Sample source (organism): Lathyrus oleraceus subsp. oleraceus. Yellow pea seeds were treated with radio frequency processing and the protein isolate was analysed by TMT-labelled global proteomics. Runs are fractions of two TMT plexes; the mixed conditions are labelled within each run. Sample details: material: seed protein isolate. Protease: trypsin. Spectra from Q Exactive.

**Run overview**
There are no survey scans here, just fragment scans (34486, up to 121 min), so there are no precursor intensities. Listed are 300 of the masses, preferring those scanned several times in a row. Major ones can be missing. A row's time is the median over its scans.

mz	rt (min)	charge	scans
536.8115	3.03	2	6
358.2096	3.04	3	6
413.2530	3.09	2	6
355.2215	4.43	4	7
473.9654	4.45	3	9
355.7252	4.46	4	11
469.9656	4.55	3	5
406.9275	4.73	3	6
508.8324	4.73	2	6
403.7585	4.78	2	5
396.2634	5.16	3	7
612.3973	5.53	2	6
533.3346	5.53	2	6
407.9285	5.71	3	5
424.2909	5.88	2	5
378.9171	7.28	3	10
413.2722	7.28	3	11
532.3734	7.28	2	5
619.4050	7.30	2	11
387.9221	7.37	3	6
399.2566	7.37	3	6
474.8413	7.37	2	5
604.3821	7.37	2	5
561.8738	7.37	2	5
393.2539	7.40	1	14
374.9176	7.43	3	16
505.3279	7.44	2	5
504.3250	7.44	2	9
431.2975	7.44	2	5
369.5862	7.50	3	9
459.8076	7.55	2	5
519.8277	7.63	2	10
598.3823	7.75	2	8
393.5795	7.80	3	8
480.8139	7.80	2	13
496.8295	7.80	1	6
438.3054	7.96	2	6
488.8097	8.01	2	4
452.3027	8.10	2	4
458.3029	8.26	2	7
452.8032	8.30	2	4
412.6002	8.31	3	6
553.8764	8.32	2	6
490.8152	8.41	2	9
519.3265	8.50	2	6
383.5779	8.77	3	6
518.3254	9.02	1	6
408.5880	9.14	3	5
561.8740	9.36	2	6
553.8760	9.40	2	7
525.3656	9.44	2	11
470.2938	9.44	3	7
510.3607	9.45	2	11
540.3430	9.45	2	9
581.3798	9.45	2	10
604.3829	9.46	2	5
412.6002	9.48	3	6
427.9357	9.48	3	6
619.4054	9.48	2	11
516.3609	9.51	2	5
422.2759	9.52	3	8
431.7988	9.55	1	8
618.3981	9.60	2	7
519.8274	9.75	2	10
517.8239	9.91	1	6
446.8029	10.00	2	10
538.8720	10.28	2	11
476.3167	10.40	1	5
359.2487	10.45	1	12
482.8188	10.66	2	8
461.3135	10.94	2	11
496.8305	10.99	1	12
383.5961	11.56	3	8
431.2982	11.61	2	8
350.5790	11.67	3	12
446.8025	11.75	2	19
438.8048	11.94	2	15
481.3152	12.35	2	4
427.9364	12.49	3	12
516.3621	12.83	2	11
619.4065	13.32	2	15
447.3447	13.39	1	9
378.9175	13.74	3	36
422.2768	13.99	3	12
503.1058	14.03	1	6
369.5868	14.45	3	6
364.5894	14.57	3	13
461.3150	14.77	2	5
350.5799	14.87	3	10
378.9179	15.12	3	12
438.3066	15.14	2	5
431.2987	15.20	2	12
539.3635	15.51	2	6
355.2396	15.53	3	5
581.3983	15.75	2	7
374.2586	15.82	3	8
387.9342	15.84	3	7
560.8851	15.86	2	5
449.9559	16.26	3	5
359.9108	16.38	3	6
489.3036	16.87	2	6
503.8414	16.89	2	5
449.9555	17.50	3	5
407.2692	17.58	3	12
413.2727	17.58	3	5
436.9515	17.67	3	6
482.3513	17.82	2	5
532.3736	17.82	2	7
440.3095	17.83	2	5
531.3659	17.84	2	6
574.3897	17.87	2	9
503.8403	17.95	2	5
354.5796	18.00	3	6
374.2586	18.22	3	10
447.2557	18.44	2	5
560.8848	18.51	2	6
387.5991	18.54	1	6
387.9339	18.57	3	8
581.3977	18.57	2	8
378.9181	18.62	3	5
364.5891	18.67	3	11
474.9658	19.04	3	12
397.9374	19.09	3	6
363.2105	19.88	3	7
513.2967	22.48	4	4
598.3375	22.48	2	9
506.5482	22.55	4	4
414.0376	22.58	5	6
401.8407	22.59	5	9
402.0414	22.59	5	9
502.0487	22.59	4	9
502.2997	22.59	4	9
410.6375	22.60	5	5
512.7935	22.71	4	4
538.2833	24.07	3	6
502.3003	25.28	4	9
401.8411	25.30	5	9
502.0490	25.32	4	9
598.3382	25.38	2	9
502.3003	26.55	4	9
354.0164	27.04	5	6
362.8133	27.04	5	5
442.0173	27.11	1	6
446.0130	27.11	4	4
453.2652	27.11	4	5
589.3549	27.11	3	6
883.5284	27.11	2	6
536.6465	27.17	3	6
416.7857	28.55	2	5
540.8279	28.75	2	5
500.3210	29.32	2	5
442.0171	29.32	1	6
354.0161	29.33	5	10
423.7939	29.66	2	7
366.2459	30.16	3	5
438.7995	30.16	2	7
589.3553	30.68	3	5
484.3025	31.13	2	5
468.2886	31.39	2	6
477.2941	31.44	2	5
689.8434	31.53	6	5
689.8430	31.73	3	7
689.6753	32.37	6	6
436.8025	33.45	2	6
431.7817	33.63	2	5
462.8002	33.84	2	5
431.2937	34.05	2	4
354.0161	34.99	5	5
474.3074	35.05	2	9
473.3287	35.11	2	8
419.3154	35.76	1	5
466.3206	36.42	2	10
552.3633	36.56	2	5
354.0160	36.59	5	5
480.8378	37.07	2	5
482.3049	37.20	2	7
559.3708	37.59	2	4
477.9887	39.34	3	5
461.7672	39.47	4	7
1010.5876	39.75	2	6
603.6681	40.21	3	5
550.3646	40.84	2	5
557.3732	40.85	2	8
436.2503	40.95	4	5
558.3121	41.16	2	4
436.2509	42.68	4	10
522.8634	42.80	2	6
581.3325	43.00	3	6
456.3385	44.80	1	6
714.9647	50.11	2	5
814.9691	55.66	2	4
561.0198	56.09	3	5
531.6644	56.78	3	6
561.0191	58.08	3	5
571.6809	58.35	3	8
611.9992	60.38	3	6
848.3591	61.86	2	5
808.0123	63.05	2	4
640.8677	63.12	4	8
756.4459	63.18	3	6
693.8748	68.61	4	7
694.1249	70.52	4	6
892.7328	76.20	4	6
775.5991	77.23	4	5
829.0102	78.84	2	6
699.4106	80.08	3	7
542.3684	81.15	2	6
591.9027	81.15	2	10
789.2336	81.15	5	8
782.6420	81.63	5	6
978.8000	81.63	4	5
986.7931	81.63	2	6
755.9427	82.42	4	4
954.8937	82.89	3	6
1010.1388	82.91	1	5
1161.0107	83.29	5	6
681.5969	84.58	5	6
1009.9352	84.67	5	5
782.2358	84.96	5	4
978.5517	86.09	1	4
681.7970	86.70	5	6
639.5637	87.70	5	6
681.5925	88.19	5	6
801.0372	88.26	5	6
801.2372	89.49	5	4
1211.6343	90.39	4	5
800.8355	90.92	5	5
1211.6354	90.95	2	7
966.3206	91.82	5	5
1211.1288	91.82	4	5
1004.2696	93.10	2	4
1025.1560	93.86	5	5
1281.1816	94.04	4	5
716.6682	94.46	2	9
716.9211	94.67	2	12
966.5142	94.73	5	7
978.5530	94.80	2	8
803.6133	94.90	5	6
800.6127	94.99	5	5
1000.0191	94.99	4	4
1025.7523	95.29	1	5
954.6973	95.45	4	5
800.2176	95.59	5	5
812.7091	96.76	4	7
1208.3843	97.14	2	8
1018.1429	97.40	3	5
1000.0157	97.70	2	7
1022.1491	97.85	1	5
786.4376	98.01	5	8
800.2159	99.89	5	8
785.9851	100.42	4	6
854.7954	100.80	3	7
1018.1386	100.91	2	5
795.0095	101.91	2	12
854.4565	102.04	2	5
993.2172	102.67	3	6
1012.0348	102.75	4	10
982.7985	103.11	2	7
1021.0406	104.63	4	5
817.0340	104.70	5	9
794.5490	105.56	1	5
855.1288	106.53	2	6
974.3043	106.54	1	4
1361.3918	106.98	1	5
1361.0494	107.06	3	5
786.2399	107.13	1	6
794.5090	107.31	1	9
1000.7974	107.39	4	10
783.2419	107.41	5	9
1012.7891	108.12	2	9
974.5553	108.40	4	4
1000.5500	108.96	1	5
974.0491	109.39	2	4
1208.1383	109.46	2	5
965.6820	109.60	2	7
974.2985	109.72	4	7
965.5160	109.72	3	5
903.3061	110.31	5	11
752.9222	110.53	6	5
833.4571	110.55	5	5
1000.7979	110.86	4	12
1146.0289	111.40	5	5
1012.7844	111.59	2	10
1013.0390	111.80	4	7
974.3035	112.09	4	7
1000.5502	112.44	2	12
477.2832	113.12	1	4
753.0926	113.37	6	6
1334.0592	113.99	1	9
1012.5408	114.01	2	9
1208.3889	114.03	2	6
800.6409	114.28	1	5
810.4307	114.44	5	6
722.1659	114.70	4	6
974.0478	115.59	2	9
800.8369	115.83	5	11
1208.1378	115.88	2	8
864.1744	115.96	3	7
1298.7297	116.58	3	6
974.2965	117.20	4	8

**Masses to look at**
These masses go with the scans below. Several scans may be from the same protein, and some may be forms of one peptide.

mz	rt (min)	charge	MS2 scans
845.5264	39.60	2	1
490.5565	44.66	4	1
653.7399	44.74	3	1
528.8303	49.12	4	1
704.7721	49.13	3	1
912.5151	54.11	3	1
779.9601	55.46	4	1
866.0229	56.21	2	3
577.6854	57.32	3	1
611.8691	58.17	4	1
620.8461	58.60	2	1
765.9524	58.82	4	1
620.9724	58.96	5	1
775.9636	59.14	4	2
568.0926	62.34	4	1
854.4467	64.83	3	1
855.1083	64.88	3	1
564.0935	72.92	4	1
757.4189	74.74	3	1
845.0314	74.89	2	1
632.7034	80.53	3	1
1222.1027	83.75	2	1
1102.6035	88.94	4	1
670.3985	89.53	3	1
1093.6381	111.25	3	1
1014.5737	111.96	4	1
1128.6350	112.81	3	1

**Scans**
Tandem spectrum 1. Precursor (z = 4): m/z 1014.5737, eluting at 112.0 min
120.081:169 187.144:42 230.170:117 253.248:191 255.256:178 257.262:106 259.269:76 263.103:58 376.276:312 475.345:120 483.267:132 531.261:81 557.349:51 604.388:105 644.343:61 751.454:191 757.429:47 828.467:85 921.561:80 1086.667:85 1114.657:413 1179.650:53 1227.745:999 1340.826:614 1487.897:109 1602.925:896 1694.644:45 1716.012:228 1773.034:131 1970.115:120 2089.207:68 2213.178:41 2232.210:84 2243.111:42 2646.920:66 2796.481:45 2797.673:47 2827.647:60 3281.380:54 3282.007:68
Explained peaks:
mz,ion
376.28,y1 +K[TMT6plex]
475.35,y2 +V
604.39,y3 +E
751.45,y4 +F
921.56,y6 +GI
1179.65,y8 +EE
1114.66,b6
1227.75,b7 +L
1340.83,b8 +I
1487.90,b9 +F
1602.93,b10 +D
1716.01,b11 +L
1773.03,b12 +G
1970.12,b15-H2O
2232.21,b17-H2O
1086.67,a6
263.10,internal-FD
120.08,imm. F
230.17,intact tag
Suggested sequence: [TMT6plex]-K[TMT6plex]GEQNVLIFDLGGGTFDVSLLTIEEGIFEVK[TMT6plex]
How sure: 0.90

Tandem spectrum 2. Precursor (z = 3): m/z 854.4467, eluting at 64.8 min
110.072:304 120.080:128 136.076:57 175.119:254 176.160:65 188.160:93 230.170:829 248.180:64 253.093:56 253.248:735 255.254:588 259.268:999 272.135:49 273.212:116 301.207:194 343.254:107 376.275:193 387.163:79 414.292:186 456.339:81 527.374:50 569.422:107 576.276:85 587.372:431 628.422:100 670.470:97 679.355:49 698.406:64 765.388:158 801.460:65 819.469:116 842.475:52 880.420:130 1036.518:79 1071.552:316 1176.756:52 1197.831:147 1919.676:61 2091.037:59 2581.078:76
Explained peaks:
mz,ion
376.28,y1 +K[+229.1629]
587.37,y3 +PN
343.25,b1 +[+229.1629]-I
456.34,b2 +L
569.42,b3 +L
670.47,b4 +T
819.47,b5 +C[+45.9877]
1071.55,b7 +HD
1036.52,b16++
698.41,y4-NH3
801.46,b5-H2O
387.16,internal-NSQG
110.07,imm. H
120.08,imm. F
230.17,intact tag
Suggested sequence: [+229.1629]-ILLTC[+45.9877]HDFNSQGIEQPNK[+229.1629]
How sure: 0.90

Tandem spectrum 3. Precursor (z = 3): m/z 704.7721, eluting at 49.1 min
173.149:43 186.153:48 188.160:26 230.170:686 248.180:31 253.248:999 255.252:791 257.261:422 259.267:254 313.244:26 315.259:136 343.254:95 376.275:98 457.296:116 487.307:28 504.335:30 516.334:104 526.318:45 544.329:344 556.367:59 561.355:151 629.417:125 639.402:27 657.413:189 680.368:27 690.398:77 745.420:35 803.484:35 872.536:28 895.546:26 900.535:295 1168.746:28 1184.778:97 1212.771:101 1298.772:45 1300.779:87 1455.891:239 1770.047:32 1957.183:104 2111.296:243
Explained peaks:
mz,ion
376.28,y1 +K[TMT6plex]
504.34,y2 +Q
561.36,y3 +G
690.40,y4 +E
803.48,y5 +I
900.54,y6 +P
1455.89,y9 +PTK[TMT6plex]
1770.05,y12 +NSI
343.25,b1 +[TMT6plex]-I
457.30,b2 +N
544.33,b3 +S
657.41,b4 +I
1212.77,b7 +PTK[TMT6plex]
487.31,y2-NH3
526.32,b3-H2O
639.40,b4-H2O
315.26,a1
516.33,a3
629.42,a4
1184.78,a7
556.37,internal-PTK[TMT6plex]
895.55,internal-PTK[TMT6plex]PIE
230.17,intact tag
Suggested sequence: [TMT6plex]-INSIPTK[TMT6plex]PIEGQK[TMT6plex]
How sure: 0.99

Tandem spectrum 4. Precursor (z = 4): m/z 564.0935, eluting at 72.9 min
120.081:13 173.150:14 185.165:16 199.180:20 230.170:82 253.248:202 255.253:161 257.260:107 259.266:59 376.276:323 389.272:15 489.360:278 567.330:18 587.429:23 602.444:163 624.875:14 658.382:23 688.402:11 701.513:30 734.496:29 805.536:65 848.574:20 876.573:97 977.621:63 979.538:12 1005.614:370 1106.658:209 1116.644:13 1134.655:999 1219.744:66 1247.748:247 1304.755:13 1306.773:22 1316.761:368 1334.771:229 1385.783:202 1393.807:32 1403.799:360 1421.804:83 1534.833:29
Explained peaks:
mz,ion
376.28,y1 +K[TMT6plex]
489.36,y2 +I
602.44,y3 +L
701.51,y4 +V
624.88,y9++
587.43,b1 +[TMT6plex]-K[TMT6plex]
734.50,b2 +F
805.54,b3 +A
876.57,b4 +A
1005.61,b5 +E
1134.66,b6 +E
1247.75,b7 +I
1334.77,b8 +S
1421.80,b9 +S
1116.64,b6-H2O
1316.76,b8-H2O
1403.80,b9-H2O
1534.83,b10-H2O
848.57,a4
977.62,a5
1106.66,a6
1219.74,a7
1306.77,a8
1393.81,a9
120.08,imm. F
230.17,intact tag
Suggested sequence: [TMT6plex]-K[TMT6plex]FAAEEISSMVLIK[TMT6plex]
How sure: 0.99

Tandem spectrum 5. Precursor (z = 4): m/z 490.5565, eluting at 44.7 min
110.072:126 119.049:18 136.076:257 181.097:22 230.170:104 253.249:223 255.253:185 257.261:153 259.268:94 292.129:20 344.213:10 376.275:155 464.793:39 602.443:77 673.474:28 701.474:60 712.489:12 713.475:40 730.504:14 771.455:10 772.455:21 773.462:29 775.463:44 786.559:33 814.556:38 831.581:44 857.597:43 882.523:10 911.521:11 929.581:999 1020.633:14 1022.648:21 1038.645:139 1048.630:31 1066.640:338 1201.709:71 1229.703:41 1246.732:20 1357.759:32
Explained peaks:
mz,ion
376.28,y1 +K[TMT6plex]
602.44,y3 +IL
730.50,y4 +Q
344.21,b1 +[TMT6plex]-N
701.47,b2 +K[TMT6plex]
814.56,b3 +L
929.58,b4 +D
1066.64,b5 +H
1229.70,b6 +Y
1357.76,b7 +Q
712.49,y4-H2O
713.48,y4-NH3
1048.63,b5-H2O
673.47,a2
786.56,a3
1038.65,a5
1201.71,a6
292.13,internal-YQ
110.07,imm. H
136.08,imm. Y
230.17,intact tag
Suggested sequence: [TMT6plex]-NK[TMT6plex]LDHYQILK[TMT6plex]
How sure: 0.99

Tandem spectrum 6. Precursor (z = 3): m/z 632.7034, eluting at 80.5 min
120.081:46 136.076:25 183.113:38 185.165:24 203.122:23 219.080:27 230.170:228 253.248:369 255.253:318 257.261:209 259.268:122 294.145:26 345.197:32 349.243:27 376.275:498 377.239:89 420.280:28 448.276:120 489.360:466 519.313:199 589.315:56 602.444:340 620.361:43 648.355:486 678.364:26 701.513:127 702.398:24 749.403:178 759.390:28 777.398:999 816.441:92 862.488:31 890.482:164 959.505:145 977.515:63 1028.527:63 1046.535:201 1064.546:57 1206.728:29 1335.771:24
Relative to scan 4, this peptide measures about 357.26 Da lighter. The peaks in common include that scan's y1, y2, y3 and y4. Moved by the same mass: that scan's b2 to 377.24 (b1 here), b3 to 448.28 (b2 here), b4 to 519.31 (b3 here), b5 to 648.36 (b4 here), b6 to 777.40 (b5 here).
Explained peaks:
mz,ion
376.28,y1 +K[TMT6plex]
489.36,y2 +I
602.44,y3 +L
701.51,y4 +V
377.24,b1 +[TMT6plex]-F
448.28,b2 +A
519.31,b3 +A
648.36,b4 +E
777.40,b5 +E
890.48,b6 +I
977.52,b7 +S
1064.55,b8 +S
759.39,b5-H2O
959.51,b7-H2O
1046.54,b8-H2O
349.24,a1
420.28,a2
620.36,a4
749.40,a5
862.49,a6
219.08,internal-SM
120.08,imm. F
230.17,intact tag
Suggested sequence: [TMT6plex]-FAAEEISSMVLIK[TMT6plex]
How sure: 0.99

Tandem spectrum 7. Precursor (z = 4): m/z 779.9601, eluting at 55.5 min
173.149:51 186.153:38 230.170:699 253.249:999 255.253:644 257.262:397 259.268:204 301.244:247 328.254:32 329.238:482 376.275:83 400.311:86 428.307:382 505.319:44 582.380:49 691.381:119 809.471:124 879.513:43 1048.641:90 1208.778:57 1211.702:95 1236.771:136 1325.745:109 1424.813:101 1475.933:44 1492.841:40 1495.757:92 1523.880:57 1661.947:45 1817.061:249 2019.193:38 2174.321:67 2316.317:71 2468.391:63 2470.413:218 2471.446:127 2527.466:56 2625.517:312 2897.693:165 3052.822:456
Explained peaks:
mz,ion
376.28,y1 +K[TMT6plex]
505.32,y2 +E
691.38,y4 +GE
1048.64,y5 +K[TMT6plex]
1211.70,y6 +Y
1325.75,y7 +N
1424.81,y8 +V
1523.88,y9 +V
329.24,b1 +[TMT6plex]-V
428.31,b2 +V
582.38,b4 +PG
879.51,b7 +PAE
1236.77,b8 +K[TMT6plex]
1817.06,y12-CH4SO
2174.32,y13-CH4SO
2471.45,y16-CH4SO
2625.52,y18-CH4SO
301.24,a1
400.31,a2
1208.78,a8
809.47,internal-PGPAEK[TMT6plex]
230.17,intact tag
Suggested sequence: [TMT6plex]-VVPGPAEK[TMT6plex]PM[Oxidation]IVVNYK[TMT6plex]GEEK[TMT6plex]
How sure: 0.99

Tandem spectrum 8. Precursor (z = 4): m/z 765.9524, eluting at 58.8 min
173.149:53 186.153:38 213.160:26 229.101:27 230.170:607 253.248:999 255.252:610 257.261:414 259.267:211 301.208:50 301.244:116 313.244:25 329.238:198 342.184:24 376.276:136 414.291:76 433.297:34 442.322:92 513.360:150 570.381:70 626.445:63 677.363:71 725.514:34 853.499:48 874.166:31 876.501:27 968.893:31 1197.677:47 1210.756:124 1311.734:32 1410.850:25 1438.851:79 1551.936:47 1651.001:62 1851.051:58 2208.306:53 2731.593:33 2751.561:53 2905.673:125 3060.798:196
Explained peaks:
mz,ion
376.28,y1 +K[TMT6plex]
677.36,y4 +GED
1311.73,y7 +NYK[TMT6plex]
1851.05,y12
2208.31,y13 +K[TMT6plex]
329.24,b1 +[TMT6plex]-V
442.32,b2 +I
513.36,b3 +A
570.38,b4 +G
853.50,b7 +PGE
1210.76,b8 +K[TMT6plex]
1438.85,b10 +PM
1551.94,b11 +I
1651.00,b12 +V
301.24,a1
1410.85,a10
3060.80,p
342.18,internal-PMI
230.17,intact tag
Suggested sequence: [TMT6plex]-VIAGPGEK[TMT6plex]PMIVVNYK[TMT6plex]GEDK[TMT6plex]
How sure: 0.99

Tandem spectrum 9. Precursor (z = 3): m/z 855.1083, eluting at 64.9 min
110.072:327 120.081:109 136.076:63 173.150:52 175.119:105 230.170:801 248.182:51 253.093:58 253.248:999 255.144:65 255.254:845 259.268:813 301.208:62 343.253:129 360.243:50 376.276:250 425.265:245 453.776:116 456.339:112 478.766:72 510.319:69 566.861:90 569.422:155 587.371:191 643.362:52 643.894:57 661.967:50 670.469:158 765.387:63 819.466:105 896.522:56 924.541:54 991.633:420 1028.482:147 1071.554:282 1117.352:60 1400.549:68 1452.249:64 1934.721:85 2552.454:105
Explained peaks:
mz,ion
376.28,y1 +K[+229.1629]
587.37,y3 +PN
343.25,b1 +[+229.1629]-I
456.34,b2 +L
569.42,b3 +L
670.47,b4 +T
819.47,b5 +C[+45.9877]
478.77,b6++ +H
1071.55,b7 +D
1028.48,b16-NH3++
110.07,imm. H
120.08,imm. F
230.17,intact tag
Suggested sequence: [+229.1629]-ILLTC[+45.9877]HDFN[+0.9840]SQGIEQPNK[+229.1629] via the M+1 peak
How sure: 0.55
Other candidates: [+229.1629]-ILLTC[+45.9877]HDFNSQ[+0.9840]GIEQPNK[+229.1629] via the M+1 peak (0.20); [+229.1629]-ILLTC[+45.9877]HDFNSQGIEQ[+0.9840]PNK[+229.1629] via the M+1 peak (0.10); [+229.1629]-ILLTC[+45.9877]HDFNSQGIEQPNK[+229.1629] via the M+2 peak (0.05)
The extra dalton could be deamidation or an isotope peak.

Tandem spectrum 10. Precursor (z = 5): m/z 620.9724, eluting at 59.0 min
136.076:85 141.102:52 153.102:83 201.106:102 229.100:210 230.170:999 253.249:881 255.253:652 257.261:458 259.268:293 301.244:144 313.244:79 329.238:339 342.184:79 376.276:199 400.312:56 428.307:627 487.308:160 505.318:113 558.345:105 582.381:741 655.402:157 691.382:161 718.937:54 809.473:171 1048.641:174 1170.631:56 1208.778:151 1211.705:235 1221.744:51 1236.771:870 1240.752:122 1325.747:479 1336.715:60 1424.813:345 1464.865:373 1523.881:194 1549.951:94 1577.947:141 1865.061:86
Relative to scan 7, this peptide measures about 15.99 Da lighter. Shared peaks include that scan's y1, y2, y4, y5, y6, y7, y8 and y9.
Explained peaks:
mz,ion
376.28,y1 +K[TMT6plex]
505.32,y2 +E
691.38,y4 +GE
1048.64,y5 +K[TMT6plex]
1211.71,y6 +Y
1325.75,y7 +N
1424.81,y8 +V
1523.88,y9 +V
1865.06,y12 +PMI
329.24,b1 +[TMT6plex]-V
428.31,b2 +V
582.38,b4 +PG
1236.77,b8
1464.87,b10 +PM
1577.95,b11 +I
487.31,y2-H2O
301.24,a1
400.31,a2
1208.78,a8
1549.95,a11
201.11,internal-PM-CO
229.10,internal-PM
342.18,internal-PMI
558.35,internal-AEK[TMT6plex]
655.40,internal-PAEK[TMT6plex]
809.47,internal-PGPAEK[TMT6plex]
136.08,imm. Y
230.17,intact tag
Suggested sequence: [TMT6plex]-VVPGPAEK[TMT6plex]PMIVVNYK[TMT6plex]GEEK[TMT6plex]
How sure: 0.99

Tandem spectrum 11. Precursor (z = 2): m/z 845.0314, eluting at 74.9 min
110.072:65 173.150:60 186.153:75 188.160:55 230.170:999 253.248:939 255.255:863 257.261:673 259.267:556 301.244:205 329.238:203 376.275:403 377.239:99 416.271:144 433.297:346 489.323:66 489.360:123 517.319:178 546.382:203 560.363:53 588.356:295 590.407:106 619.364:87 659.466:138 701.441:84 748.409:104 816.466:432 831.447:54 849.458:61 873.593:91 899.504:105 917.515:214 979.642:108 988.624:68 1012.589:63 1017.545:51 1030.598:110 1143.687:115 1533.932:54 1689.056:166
Explained peaks:
mz,ion
376.28,y1 +K[TMT6plex]
433.30,y2 +G
546.38,y3 +I
659.47,y4 +L
873.59,y6 +TI
988.62,y7 +D
329.24,b1 +[TMT6plex]-V
416.27,b2 +S
517.32,b3 +T
588.36,b4 +A
701.44,b5 +I
816.47,b6 +D
917.52,b7 +T
1030.60,b8 +I
1143.69,b9 +L
899.50,b7-H2O
1012.59,b8-H2O
301.24,a1
489.32,a3
560.36,a4
1689.06,p
230.17,intact tag
Suggested sequence: [TMT6plex]-VSTAIDTILIGK[TMT6plex]
How sure: 0.99

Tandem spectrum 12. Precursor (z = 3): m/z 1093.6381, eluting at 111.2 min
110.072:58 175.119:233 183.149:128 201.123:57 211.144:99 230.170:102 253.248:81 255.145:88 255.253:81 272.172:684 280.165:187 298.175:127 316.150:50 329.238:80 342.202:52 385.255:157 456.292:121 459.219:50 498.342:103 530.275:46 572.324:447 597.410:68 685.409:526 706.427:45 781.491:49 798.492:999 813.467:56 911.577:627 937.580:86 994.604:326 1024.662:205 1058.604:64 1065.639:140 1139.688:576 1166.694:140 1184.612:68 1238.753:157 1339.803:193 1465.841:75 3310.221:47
Explained peaks:
mz,ion
175.12,y1 +R
272.17,y2 +P
385.26,y3 +I
498.34,y4 +L
597.41,y5 +V
1058.60,y10
329.24,b1 +[TMT6plex]-V
572.32,b3 +QD
685.41,b4 +L
798.49,b5 +L
911.58,b6 +L
1024.66,b7 +L
1139.69,b8 +D
1238.75,b9 +V
1339.80,b10 +T
255.15,y2-NH3
781.49,y7-CH4SO
937.58,y9-CH4SO
994.60,y10-CH4SO
1065.64,y11-CH4SO
1166.69,y12-CH4SO
1465.84,y15-CH4SO
183.15,internal-PL-CO
201.12,internal-VT
211.14,internal-PL
280.17,internal-VTP-H2O
298.18,internal-VTP
316.15,internal-DVT
342.20,internal-DLL
230.17,intact tag
Suggested sequence: [TMT6plex]-VQDLLLLDVTPLSLGLETAGGVM[Oxidation]TVLIPR
How sure: 0.99

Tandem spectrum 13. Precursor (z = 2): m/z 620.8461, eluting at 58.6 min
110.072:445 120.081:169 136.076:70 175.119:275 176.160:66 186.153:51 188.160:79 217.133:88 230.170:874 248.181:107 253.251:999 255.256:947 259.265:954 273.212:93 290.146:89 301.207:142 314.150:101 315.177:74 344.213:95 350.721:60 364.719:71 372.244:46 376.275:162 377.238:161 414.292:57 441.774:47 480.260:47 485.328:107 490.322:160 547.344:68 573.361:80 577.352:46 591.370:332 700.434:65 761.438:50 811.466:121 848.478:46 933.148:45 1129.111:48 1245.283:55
Explained peaks:
mz,ion
175.12,y1 +R
480.26,y4 +SFA
301.21,b1 +[TMT6plex]-A
372.24,b2 +A
485.33,b3 +I
761.44,b5 +FE
848.48,b6 +S
273.21,a1
120.08,imm. F
230.17,intact tag
Suggested sequence: [TMT6plex]-AAIFESFAR
How sure: 0.90

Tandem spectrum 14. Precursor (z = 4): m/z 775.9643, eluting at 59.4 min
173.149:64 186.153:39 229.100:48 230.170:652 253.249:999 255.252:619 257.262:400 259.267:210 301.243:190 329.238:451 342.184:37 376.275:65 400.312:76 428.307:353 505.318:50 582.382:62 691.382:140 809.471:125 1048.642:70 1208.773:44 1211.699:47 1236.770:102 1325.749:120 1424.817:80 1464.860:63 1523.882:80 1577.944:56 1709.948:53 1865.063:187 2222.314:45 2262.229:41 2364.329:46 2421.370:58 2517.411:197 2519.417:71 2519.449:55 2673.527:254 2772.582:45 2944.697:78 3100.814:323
Same neutral mass as scan 10, at another charge and at about the same time. The peaks in common include scan 10's y2, y4, y5, y6, y7, y8, y9 and y12.
Explained peaks:
mz,ion
376.28,y1 +K[TMT6plex]
505.32,y2 +E
691.38,y4 +GE
1048.64,y5 +K[TMT6plex]
1211.70,y6 +Y
1325.75,y7 +N
1424.82,y8 +V
1523.88,y9 +V
1865.06,y12 +PMI
2222.31,y13 +K[TMT6plex]
2519.45,y16 +PAE
2673.53,y18 +PG
2772.58,y19 +V
329.24,b1 +[TMT6plex]-V
428.31,b2 +V
582.38,b4 +PG
1236.77,b8
1464.86,b10 +PM
1577.94,b11 +I
301.24,a1
400.31,a2
1208.77,a8
3100.81,p
342.18,internal-PMI
809.47,internal-PGPAEK[TMT6plex]
230.17,intact tag
Suggested sequence: [TMT6plex]-VVPGPAEK[TMT6plex]PMIVVNYK[TMT6plex]GEEK[TMT6plex]
How sure: 0.99

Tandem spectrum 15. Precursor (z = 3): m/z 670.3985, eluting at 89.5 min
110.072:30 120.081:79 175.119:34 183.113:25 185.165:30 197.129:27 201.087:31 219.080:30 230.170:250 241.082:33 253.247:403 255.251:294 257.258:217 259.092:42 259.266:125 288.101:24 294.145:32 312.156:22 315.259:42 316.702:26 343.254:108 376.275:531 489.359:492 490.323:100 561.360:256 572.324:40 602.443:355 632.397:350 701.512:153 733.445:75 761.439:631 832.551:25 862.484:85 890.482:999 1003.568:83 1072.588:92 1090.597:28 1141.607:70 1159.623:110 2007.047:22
Compared with scan 6, the neutral mass is about 113.09 Da heavier. Shared peaks include that scan's y1, y2, y3 and y4. Shifted by that mass: scan 6's b1 to 490.32 (b2 here), b2 to 561.36 (b3 here), b3 to 632.40 (b4 here), b4 to 761.44 (b5 here), b5 to 890.48 (b6 here).
Explained peaks:
mz,ion
376.28,y1 +K[TMT6plex]
489.36,y2 +I
602.44,y3 +L
701.51,y4 +V
832.55,y5 +M
343.25,b1 +[TMT6plex]-L
490.32,b2 +F
561.36,b3 +A
632.40,b4 +A
761.44,b5 +E
890.48,b6 +E
1003.57,b7 +I
1090.60,b8 +S
1072.59,b8-H2O
1159.62,b9-H2O
315.26,a1
733.45,a5
862.48,a6
201.09,internal-AE
219.08,internal-SM
241.08,internal-EE-H2O
259.09,internal-EE
120.08,imm. F
230.17,intact tag
Suggested sequence: [TMT6plex]-LFAAEEISSMVLIK[TMT6plex]
How sure: 0.99

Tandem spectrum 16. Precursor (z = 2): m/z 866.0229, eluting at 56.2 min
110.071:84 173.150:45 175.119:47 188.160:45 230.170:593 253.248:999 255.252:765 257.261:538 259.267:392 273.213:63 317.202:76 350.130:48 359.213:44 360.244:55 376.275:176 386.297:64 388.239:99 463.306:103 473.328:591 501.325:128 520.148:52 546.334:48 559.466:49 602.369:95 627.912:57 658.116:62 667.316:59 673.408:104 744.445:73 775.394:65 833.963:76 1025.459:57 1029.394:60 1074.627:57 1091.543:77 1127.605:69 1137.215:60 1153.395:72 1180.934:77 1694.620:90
Explained peaks:
mz,ion
376.28,y1 +K[TMT6plex]
473.33,y2 +P
317.20,b1 +[TMT6plex]-S
388.24,b2 +A
501.33,b3 +I
602.37,b4 +T
673.41,b5 +A
744.45,b6 +A
360.24,a2
230.17,intact tag
Suggested sequence: [TMT6plex]-SAITAASNLSIPK[TMT6plex]
How sure: 0.99

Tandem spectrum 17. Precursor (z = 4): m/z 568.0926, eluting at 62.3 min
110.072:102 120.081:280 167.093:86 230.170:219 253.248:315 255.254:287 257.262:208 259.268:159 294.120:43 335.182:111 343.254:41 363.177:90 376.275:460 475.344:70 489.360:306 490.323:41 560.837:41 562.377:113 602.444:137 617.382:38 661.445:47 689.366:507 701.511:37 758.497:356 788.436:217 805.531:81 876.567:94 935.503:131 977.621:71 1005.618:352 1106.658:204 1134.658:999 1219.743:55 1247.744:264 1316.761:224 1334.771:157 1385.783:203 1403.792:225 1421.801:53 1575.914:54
Relative to scan 4, this peptide measures about 16.00 Da heavier. Recurring here: scan 4's b6, b7, b8, b9, y1, y2, y3 and y4.
Explained peaks:
mz,ion
376.28,y1 +K[TMT6plex]
489.36,y2 +I
602.44,y3 +L
701.51,y4 +V
805.53,b3 +[TMT6plex]-K[TMT6plex]FA
876.57,b4 +A
1005.62,b5 +E
1134.66,b6 +E
1247.74,b7 +I
1334.77,b8 +S
1421.80,b9 +S
1316.76,b8-H2O
1403.79,b9-H2O
977.62,a5
1106.66,a6
1219.74,a7
120.08,imm. F
230.17,intact tag
Suggested sequence: [TMT6plex]-K[TMT6plex]FAAEEISSM[Oxidation]VLIK[TMT6plex]
How sure: 0.99

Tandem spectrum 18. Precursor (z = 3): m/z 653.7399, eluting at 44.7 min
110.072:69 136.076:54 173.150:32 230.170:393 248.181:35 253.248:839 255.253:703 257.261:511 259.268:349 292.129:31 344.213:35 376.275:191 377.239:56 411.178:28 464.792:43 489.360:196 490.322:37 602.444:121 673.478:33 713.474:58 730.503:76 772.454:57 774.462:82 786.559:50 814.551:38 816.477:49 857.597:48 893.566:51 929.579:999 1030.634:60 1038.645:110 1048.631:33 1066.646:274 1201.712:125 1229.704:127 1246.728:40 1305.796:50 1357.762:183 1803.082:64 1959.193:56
The same neutral mass as scan 5, at another charge and at about the same time. Recurring here: scan 5's b3, b4, b5, b6, b7, y1, y3 and y4.
Explained peaks:
mz,ion
376.28,y1 +K[TMT6plex]
489.36,y2 +L
602.44,y3 +I
730.50,y4 +Q
893.57,y5 +Y
344.21,b1 +[TMT6plex]-N
814.55,b3 +K[TMT6plex]L
929.58,b4 +D
1066.65,b5 +H
1229.70,b6 +Y
1357.76,b7 +Q
713.47,y4-NH3
1048.63,b5-H2O
673.48,a2
786.56,a3
1038.65,a5
1201.71,a6
1959.19,p
292.13,internal-YQ
110.07,imm. H
136.08,imm. Y
230.17,intact tag
Suggested sequence: [TMT6plex]-NK[TMT6plex]LDHYQILK[TMT6plex]
How sure: 0.99

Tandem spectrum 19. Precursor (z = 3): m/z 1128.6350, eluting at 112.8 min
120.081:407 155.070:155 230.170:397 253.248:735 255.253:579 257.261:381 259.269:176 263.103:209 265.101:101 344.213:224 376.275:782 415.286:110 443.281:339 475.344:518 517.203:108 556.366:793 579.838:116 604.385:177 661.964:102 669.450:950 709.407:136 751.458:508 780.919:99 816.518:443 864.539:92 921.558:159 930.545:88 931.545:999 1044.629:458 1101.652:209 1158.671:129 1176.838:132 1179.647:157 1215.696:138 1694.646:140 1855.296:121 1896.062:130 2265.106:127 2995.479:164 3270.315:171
Compared with scan 1, the neutral mass is about 671.38 Da lighter. Shared peaks include that scan's y1, y2, y3, y4, y6 and y8. Shifted by that mass: that scan's b6 to 443.28 (b2 here), b7 to 556.37 (b3 here), b8 to 669.45 (b4 here), b9 to 816.52 (b5 here), b10 to 931.55 (b6 here).
Explained peaks:
mz,ion
376.28,y1 +K[TMT6plex]
475.34,y2 +V
604.39,y3 +E
751.46,y4 +F
864.54,y5 +I
921.56,y6 +G
1179.65,y8 +EE
344.21,b1 +[TMT6plex]-N
443.28,b2 +V
556.37,b3 +L
669.45,b4 +I
816.52,b5 +F
931.55,b6 +D
1044.63,b7 +L
1101.65,b8 +G
1158.67,b9 +G
1215.70,b10 +G
415.29,a2
263.10,internal-FD
120.08,imm. F
230.17,intact tag
Suggested sequence: [TMT6plex]-NVLIFDLGGGTFDVSLLTIEEGIFEVK[TMT6plex]
How sure: 0.99

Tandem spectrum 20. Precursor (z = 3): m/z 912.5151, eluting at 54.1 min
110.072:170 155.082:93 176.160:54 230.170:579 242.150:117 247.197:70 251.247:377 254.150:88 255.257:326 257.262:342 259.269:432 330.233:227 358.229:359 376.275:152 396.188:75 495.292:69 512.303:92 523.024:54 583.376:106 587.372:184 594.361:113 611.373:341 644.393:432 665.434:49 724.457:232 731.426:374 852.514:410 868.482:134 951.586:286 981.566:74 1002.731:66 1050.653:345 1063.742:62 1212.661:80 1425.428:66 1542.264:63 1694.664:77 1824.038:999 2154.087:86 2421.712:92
Explained peaks:
mz,ion
376.28,y1 +K[TMT6plex]
587.37,y3 +PN
644.39,y4 +G
731.43,y5 +S
868.48,y6 +H
981.57,y7 +L
358.23,b1 +[TMT6plex]-Q
512.30,b3 +PG
611.37,b4 +V
724.46,b5 +L
852.51,b6 +Q
951.59,b7 +V
1050.65,b8 +V
330.23,a1
583.38,a4
155.08,internal-PG
242.15,internal-LQ
254.15,internal-PGV
495.29,internal-PGVLQ
594.36,internal-PGVLQV
110.07,imm. H
230.17,intact tag
Suggested sequence: [TMT6plex]-QPGVLQVVPSQTYQLHSGPNK[TMT6plex]
How sure: 0.99

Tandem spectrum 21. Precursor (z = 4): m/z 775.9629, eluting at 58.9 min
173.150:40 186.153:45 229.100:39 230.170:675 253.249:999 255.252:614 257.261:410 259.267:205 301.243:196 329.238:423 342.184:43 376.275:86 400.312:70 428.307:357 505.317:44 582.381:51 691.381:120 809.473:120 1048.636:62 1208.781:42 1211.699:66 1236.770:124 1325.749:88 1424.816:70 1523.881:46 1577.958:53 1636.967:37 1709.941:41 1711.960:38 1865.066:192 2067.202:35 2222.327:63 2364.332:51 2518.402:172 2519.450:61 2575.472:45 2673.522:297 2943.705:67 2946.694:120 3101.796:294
The same neutral mass as scan 10, in a different charge state and at about the same time. Shared peaks include scan 10's y2, y4, y5, y6, y7, y8, y9 and y12.
Explained peaks:
mz,ion
376.28,y1 +K[TMT6plex]
505.32,y2 +E
691.38,y4 +GE
1048.64,y5 +K[TMT6plex]
1211.70,y6 +Y
1325.75,y7 +N
1424.82,y8 +V
1523.88,y9 +V
1636.97,y10 +I
1865.07,y12 +PM
2222.33,y13 +K[TMT6plex]
2519.45,y16 +PAE
2673.52,y18 +PG
329.24,b1 +[TMT6plex]-V
428.31,b2 +V
582.38,b4 +PG
1236.77,b8
1577.96,b11 +PMI
301.24,a1
400.31,a2
1208.78,a8
342.18,internal-PMI
809.47,internal-PGPAEK[TMT6plex]
230.17,intact tag
Suggested sequence: [TMT6plex]-VVPGPAEK[TMT6plex]PMIVVNYK[TMT6plex]GEEK[TMT6plex]
How sure: 0.99

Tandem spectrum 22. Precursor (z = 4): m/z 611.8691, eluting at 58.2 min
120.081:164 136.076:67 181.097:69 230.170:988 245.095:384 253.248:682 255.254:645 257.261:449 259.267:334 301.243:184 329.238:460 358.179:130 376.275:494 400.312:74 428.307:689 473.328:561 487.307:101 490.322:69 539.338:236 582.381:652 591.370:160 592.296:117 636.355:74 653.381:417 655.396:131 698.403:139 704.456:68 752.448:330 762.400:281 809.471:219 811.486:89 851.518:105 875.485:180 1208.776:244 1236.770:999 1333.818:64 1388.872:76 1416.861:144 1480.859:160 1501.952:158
Compared with scan 7, the neutral mass is about 672.36 Da lighter. The peaks in common include that scan's b1, b2, b4, b8 and y1. Moved by the same mass: that scan's y6 to 539.34 (y2 here), y7 to 653.38 (y3 here), y8 to 752.45 (y4 here), y9 to 851.52 (y5 here).
Explained peaks:
mz,ion
376.28,y1 +K[TMT6plex]
539.34,y2 +Y
653.38,y3 +N
752.45,y4 +V
851.52,y5 +V
329.24,b1 +[TMT6plex]-V
428.31,b2 +V
582.38,b4 +PG
1236.77,b8
1333.82,b9 +P
1480.86,b10 +M[Oxidation]
636.36,y3-NH3
1501.95,y9-CH4SO
1416.86,b10-CH4SO
301.24,a1
400.31,a2
1208.78,a8
245.10,internal-PM[Oxidation]
358.18,internal-PM[Oxidation]I
487.31,internal-EK[TMT6plex]
655.40,internal-PAEK[TMT6plex]
809.47,internal-PGPAEK[TMT6plex]
136.08,imm. Y
230.17,intact tag
Suggested sequence: [TMT6plex]-VVPGPAEK[TMT6plex]PM[Oxidation]IVVNYK[TMT6plex]
How sure: 0.99

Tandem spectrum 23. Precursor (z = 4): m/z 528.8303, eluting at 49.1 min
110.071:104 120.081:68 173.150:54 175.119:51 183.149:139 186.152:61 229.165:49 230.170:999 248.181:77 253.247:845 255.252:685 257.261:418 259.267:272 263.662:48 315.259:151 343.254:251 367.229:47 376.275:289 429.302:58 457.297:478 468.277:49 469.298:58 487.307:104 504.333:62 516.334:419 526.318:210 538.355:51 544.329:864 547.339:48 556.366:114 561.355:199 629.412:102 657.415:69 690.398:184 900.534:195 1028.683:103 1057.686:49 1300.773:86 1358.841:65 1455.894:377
The same neutral mass as scan 3, in a different charge state and at about the same time. The peaks in common include scan 3's b3, b4, y1, y2, y3, y4, y6 and y9.
Explained peaks:
mz,ion
376.28,y1 +K[TMT6plex]
504.33,y2 +Q
561.36,y3 +G
690.40,y4 +E
900.53,y6 +PI
1358.84,y8 +TK[TMT6plex]
1455.89,y9 +P
343.25,b1 +[TMT6plex]-I
457.30,b2 +N
544.33,b3 +S
657.42,b4 +I
487.31,y2-NH3
526.32,b3-H2O
315.26,a1
429.30,a2
516.33,a3
538.36,internal-PTK[TMT6plex]-H2O
556.37,internal-PTK[TMT6plex]
230.17,intact tag
Suggested sequence: [TMT6plex]-INSIPTK[TMT6plex]PIEGQK[TMT6plex]
How sure: 0.99

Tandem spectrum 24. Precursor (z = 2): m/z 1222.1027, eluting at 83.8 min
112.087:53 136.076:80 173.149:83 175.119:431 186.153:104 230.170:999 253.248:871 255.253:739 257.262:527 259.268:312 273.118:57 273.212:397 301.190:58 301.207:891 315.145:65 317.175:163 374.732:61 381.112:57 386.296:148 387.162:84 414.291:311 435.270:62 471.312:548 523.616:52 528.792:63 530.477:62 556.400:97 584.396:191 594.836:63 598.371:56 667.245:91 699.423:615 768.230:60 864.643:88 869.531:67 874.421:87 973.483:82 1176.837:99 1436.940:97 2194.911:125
Explained peaks:
mz,ion
175.12,y1 +R
874.42,y7
973.48,y8 +V
301.21,b1 +[+229.1629]-A
414.29,b2 +I
471.31,b3 +G
584.40,b4 +I
699.42,b5 +D
869.53,b7 +LG
273.12,y2-NH3
387.16,y3-NH3
273.21,a1
386.30,a2
556.40,a4
315.15,internal-WQ
112.09,imm. R-NH3
136.08,imm. Y
230.17,intact tag
Suggested sequence: [+229.1629]-AIGIDLGTTYSC[+45.9877]VGVWQNDR
How sure: 0.90

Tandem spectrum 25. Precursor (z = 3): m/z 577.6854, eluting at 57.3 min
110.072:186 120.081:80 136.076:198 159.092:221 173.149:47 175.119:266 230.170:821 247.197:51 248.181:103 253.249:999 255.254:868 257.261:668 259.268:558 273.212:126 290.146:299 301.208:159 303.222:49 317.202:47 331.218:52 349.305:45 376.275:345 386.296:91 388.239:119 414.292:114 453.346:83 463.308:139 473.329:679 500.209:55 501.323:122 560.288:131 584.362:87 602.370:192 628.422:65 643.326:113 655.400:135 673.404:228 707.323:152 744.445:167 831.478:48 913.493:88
Same neutral mass as scan 16, in a different charge state. Recurring here: scan 16's b1, b2, b3, b4, b5, b6, y1 and y2.
Explained peaks:
mz,ion
376.28,y1 +K[TMT6plex]
473.33,y2 +P
317.20,b1 +[TMT6plex]-S
388.24,b2 +A
501.32,b3 +I
602.37,b4 +T
673.40,b5 +A
744.45,b6 +A
831.48,b7 +S
584.36,b4-H2O
655.40,b5-H2O
230.17,intact tag
Suggested sequence: [TMT6plex]-SAITAASNLSIPK[TMT6plex]
How sure: 0.99

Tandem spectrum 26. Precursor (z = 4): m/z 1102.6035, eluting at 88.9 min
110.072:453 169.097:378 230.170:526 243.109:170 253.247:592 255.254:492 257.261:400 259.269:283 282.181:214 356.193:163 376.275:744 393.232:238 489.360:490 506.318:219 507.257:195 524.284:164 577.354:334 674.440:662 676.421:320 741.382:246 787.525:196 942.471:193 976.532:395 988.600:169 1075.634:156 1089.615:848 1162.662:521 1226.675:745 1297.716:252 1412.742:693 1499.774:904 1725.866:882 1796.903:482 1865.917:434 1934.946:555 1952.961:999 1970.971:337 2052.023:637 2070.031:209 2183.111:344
Explained peaks:
mz,ion
376.28,y1 +K[TMT6plex]
489.36,y2 +I
674.44,y4 +GQ
787.53,y5 +L
988.60,y7 +SN
1075.63,y8 +S
1162.66,y9 +S
393.23,b1 +[TMT6plex]-Y
506.32,b2 +I
577.35,b3 +A
676.42,b4 +V
976.53,b7 +GNE
1089.62,b8 +I
1226.68,b9 +H
1297.72,b10 +A
1412.74,b11 +D
1499.77,b12 +S
1725.87,b14 +PE
1796.90,b15 +A
942.47,b16++ +S
1970.97,b17 +S
2070.03,b18 +V
2183.11,b19 +L
741.38,b12-H2O++
1865.92,b16-H2O
1952.96,b17-H2O
2052.02,b18-H2O
169.10,internal-PA
243.11,internal-QN
282.18,internal-LPA
356.19,internal-LQN
524.28,internal-PALQN
110.07,imm. H
230.17,intact tag
Suggested sequence: [TMT6plex]-YIAVGNEIHADSPEASSVLPALQNIQNAISSSNLGQIK[TMT6plex]
How sure: 0.90

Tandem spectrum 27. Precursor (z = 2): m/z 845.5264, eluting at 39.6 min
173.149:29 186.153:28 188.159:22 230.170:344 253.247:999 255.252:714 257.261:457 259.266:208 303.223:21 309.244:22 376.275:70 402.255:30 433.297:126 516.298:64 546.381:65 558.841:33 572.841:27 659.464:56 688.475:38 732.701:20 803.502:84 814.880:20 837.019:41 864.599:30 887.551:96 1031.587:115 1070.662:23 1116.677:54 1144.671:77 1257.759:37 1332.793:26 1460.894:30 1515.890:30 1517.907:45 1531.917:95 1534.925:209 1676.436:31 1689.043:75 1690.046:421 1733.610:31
Explained peaks:
mz,ion
376.28,y1 +K[TMT6plex]
433.30,y2 +G
546.38,y3 +L
659.46,y4 +L
887.55,y6 +NN
688.48,b2 +[TMT6plex]-TK[TMT6plex]
803.50,b3 +D
1031.59,b5 +NN
516.30,b5++
1144.67,b6 +L
572.84,b6++
1257.76,b7 +L
303.22,a1
1116.68,a6
837.02,p-NH3++
1690.05,p
230.17,intact tag
Suggested sequence: [TMT6plex]-TK[TMT6plex]DNNLLGK[TMT6plex]
How sure: 0.99

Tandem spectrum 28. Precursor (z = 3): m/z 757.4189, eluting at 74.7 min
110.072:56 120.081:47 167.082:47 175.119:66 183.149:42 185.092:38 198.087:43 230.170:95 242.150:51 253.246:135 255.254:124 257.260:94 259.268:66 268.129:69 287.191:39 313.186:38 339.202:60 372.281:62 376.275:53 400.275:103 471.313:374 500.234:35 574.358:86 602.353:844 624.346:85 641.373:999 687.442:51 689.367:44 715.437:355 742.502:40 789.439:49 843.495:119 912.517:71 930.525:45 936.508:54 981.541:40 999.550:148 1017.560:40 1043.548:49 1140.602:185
Explained peaks:
mz,ion
175.12,y1 +R
641.37,y5
1043.55,y9
1140.60,y10 +P
287.19,b1 +[TMT6plex]-G
400.28,b2 +I
471.31,b3 +A
602.35,b4 +M
715.44,b5 +L
843.50,b6 +Q
930.53,b7 +S
1017.56,b8 +S
624.35,y5-NH3
912.52,b7-H2O
999.55,b8-H2O
372.28,a2
574.36,a4
687.44,a5
167.08,internal-PS-H2O
185.09,internal-PS
242.15,internal-LQ
339.20,internal-PLQ
500.23,internal-PSTVD
230.17,intact tag
Suggested sequence: [TMT6plex]-GIAMLQSSLPSTVDPLQQR
How sure: 0.99

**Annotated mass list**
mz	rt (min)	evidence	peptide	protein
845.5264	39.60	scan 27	[TMT6plex]-TK[TMT6plex]DNNLLGK[TMT6plex]	hsp70
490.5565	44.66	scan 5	[TMT6plex]-NK[TMT6plex]LDHYQILK[TMT6plex]	50S ribosomal protein L23, chloroplastic (A0A9D4X363)
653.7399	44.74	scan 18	[TMT6plex]-NK[TMT6plex]LDHYQILK[TMT6plex]	50S ribosomal protein L23, chloroplastic (A0A9D4X363)
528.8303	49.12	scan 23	[TMT6plex]-INSIPTK[TMT6plex]PIEGQK[TMT6plex]	PGMP
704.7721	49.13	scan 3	[TMT6plex]-INSIPTK[TMT6plex]PIEGQK[TMT6plex]	PGMP
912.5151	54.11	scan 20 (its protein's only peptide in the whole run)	[TMT6plex]-QPGVLQVVPSQTYQLHSGPNK[TMT6plex]	Inhibitor I9 domain-containing protein (A0A9D4W698) (rests on one peptide)
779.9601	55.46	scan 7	[TMT6plex]-VVPGPAEK[TMT6plex]PM[Oxidation]IVVNYK[TMT6plex]GEEK[TMT6plex]	hsp70
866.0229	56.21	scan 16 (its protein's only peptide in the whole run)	[TMT6plex]-SAITAASNLSIPK[TMT6plex]	RNA-binding protein 8A (A0A9D4YJ97) (rests on one peptide)
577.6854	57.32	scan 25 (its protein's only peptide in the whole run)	[TMT6plex]-SAITAASNLSIPK[TMT6plex]	RNA-binding protein 8A (A0A9D4YJ97) (rests on one peptide)
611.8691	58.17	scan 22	[TMT6plex]-VVPGPAEK[TMT6plex]PM[Oxidation]IVVNYK[TMT6plex]	hsp70
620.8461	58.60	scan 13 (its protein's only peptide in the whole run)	[TMT6plex]-AAIFESFAR	methionine S-methyltransferase (A0A9D5BS32) (rests on one peptide)
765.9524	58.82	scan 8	[TMT6plex]-VIAGPGEK[TMT6plex]PMIVVNYK[TMT6plex]GEDK[TMT6plex]	a variant or close relative of hsp70
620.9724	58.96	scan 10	[TMT6plex]-VVPGPAEK[TMT6plex]PMIVVNYK[TMT6plex]GEEK[TMT6plex]	hsp70
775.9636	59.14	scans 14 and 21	[TMT6plex]-VVPGPAEK[TMT6plex]PMIVVNYK[TMT6plex]GEEK[TMT6plex]	hsp70
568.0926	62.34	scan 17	[TMT6plex]-K[TMT6plex]FAAEEISSM[Oxidation]VLIK[TMT6plex]	hsp70
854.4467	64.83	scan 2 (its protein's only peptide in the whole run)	[+229.1629]-ILLTC[+45.9877]HDFNSQGIEQPNK[+229.1629]	starch synthase (A0A9D4XDW8) (rests on one peptide)
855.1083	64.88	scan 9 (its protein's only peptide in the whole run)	[+229.1629]-ILLTC[+45.9877]HDFN[+0.9840]SQGIEQPNK[+229.1629] via the M+1 peak (uncertain)	starch synthase (A0A9D4XDW8) (rests on one peptide)
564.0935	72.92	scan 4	[TMT6plex]-K[TMT6plex]FAAEEISSMVLIK[TMT6plex]	hsp70
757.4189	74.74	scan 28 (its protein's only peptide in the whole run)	[TMT6plex]-GIAMLQSSLPSTVDPLQQR	Mitochondrial fission 1 protein (A0A9D5B7G4) (rests on one peptide)
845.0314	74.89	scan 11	[TMT6plex]-VSTAIDTILIGK[TMT6plex]	glucan endo-1,3-beta-D-glucosidase (A0A9D4VQH9)
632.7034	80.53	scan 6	[TMT6plex]-FAAEEISSMVLIK[TMT6plex]	hsp70
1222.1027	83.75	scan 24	[+229.1629]-AIGIDLGTTYSC[+45.9877]VGVWQNDR	hsp70
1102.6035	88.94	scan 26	[TMT6plex]-YIAVGNEIHADSPEASSVLPALQNIQNAISSSNLGQIK[TMT6plex]	glucan endo-1,3-beta-D-glucosidase (A0A9D4VQH9)
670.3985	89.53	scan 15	[TMT6plex]-LFAAEEISSMVLIK[TMT6plex]	a variant or close relative of hsp70
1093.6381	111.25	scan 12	[TMT6plex]-VQDLLLLDVTPLSLGLETAGGVM[Oxidation]TVLIPR	hsp70
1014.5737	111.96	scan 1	[TMT6plex]-K[TMT6plex]GEQNVLIFDLGGGTFDVSLLTIEEGIFEVK[TMT6plex]	hsp70
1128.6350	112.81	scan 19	[TMT6plex]-NVLIFDLGGGTFDVSLLTIEEGIFEVK[TMT6plex]	hsp70

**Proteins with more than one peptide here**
- Scans 1, 4, 6, 7, 8, 10, 12, 14, 15, 17, 19, 21, 22, 24 and 27: 11 peptides of Heat shock protein hsp70 (hsp70, Q40980) or of its close relatives.
- Scans 11 and 26: 2 peptides of glucan endo-1,3-beta-D-glucosidase (KIW84_074120, A0A9D4VQH9). These scans cover residues 111-160 of its 331 residues.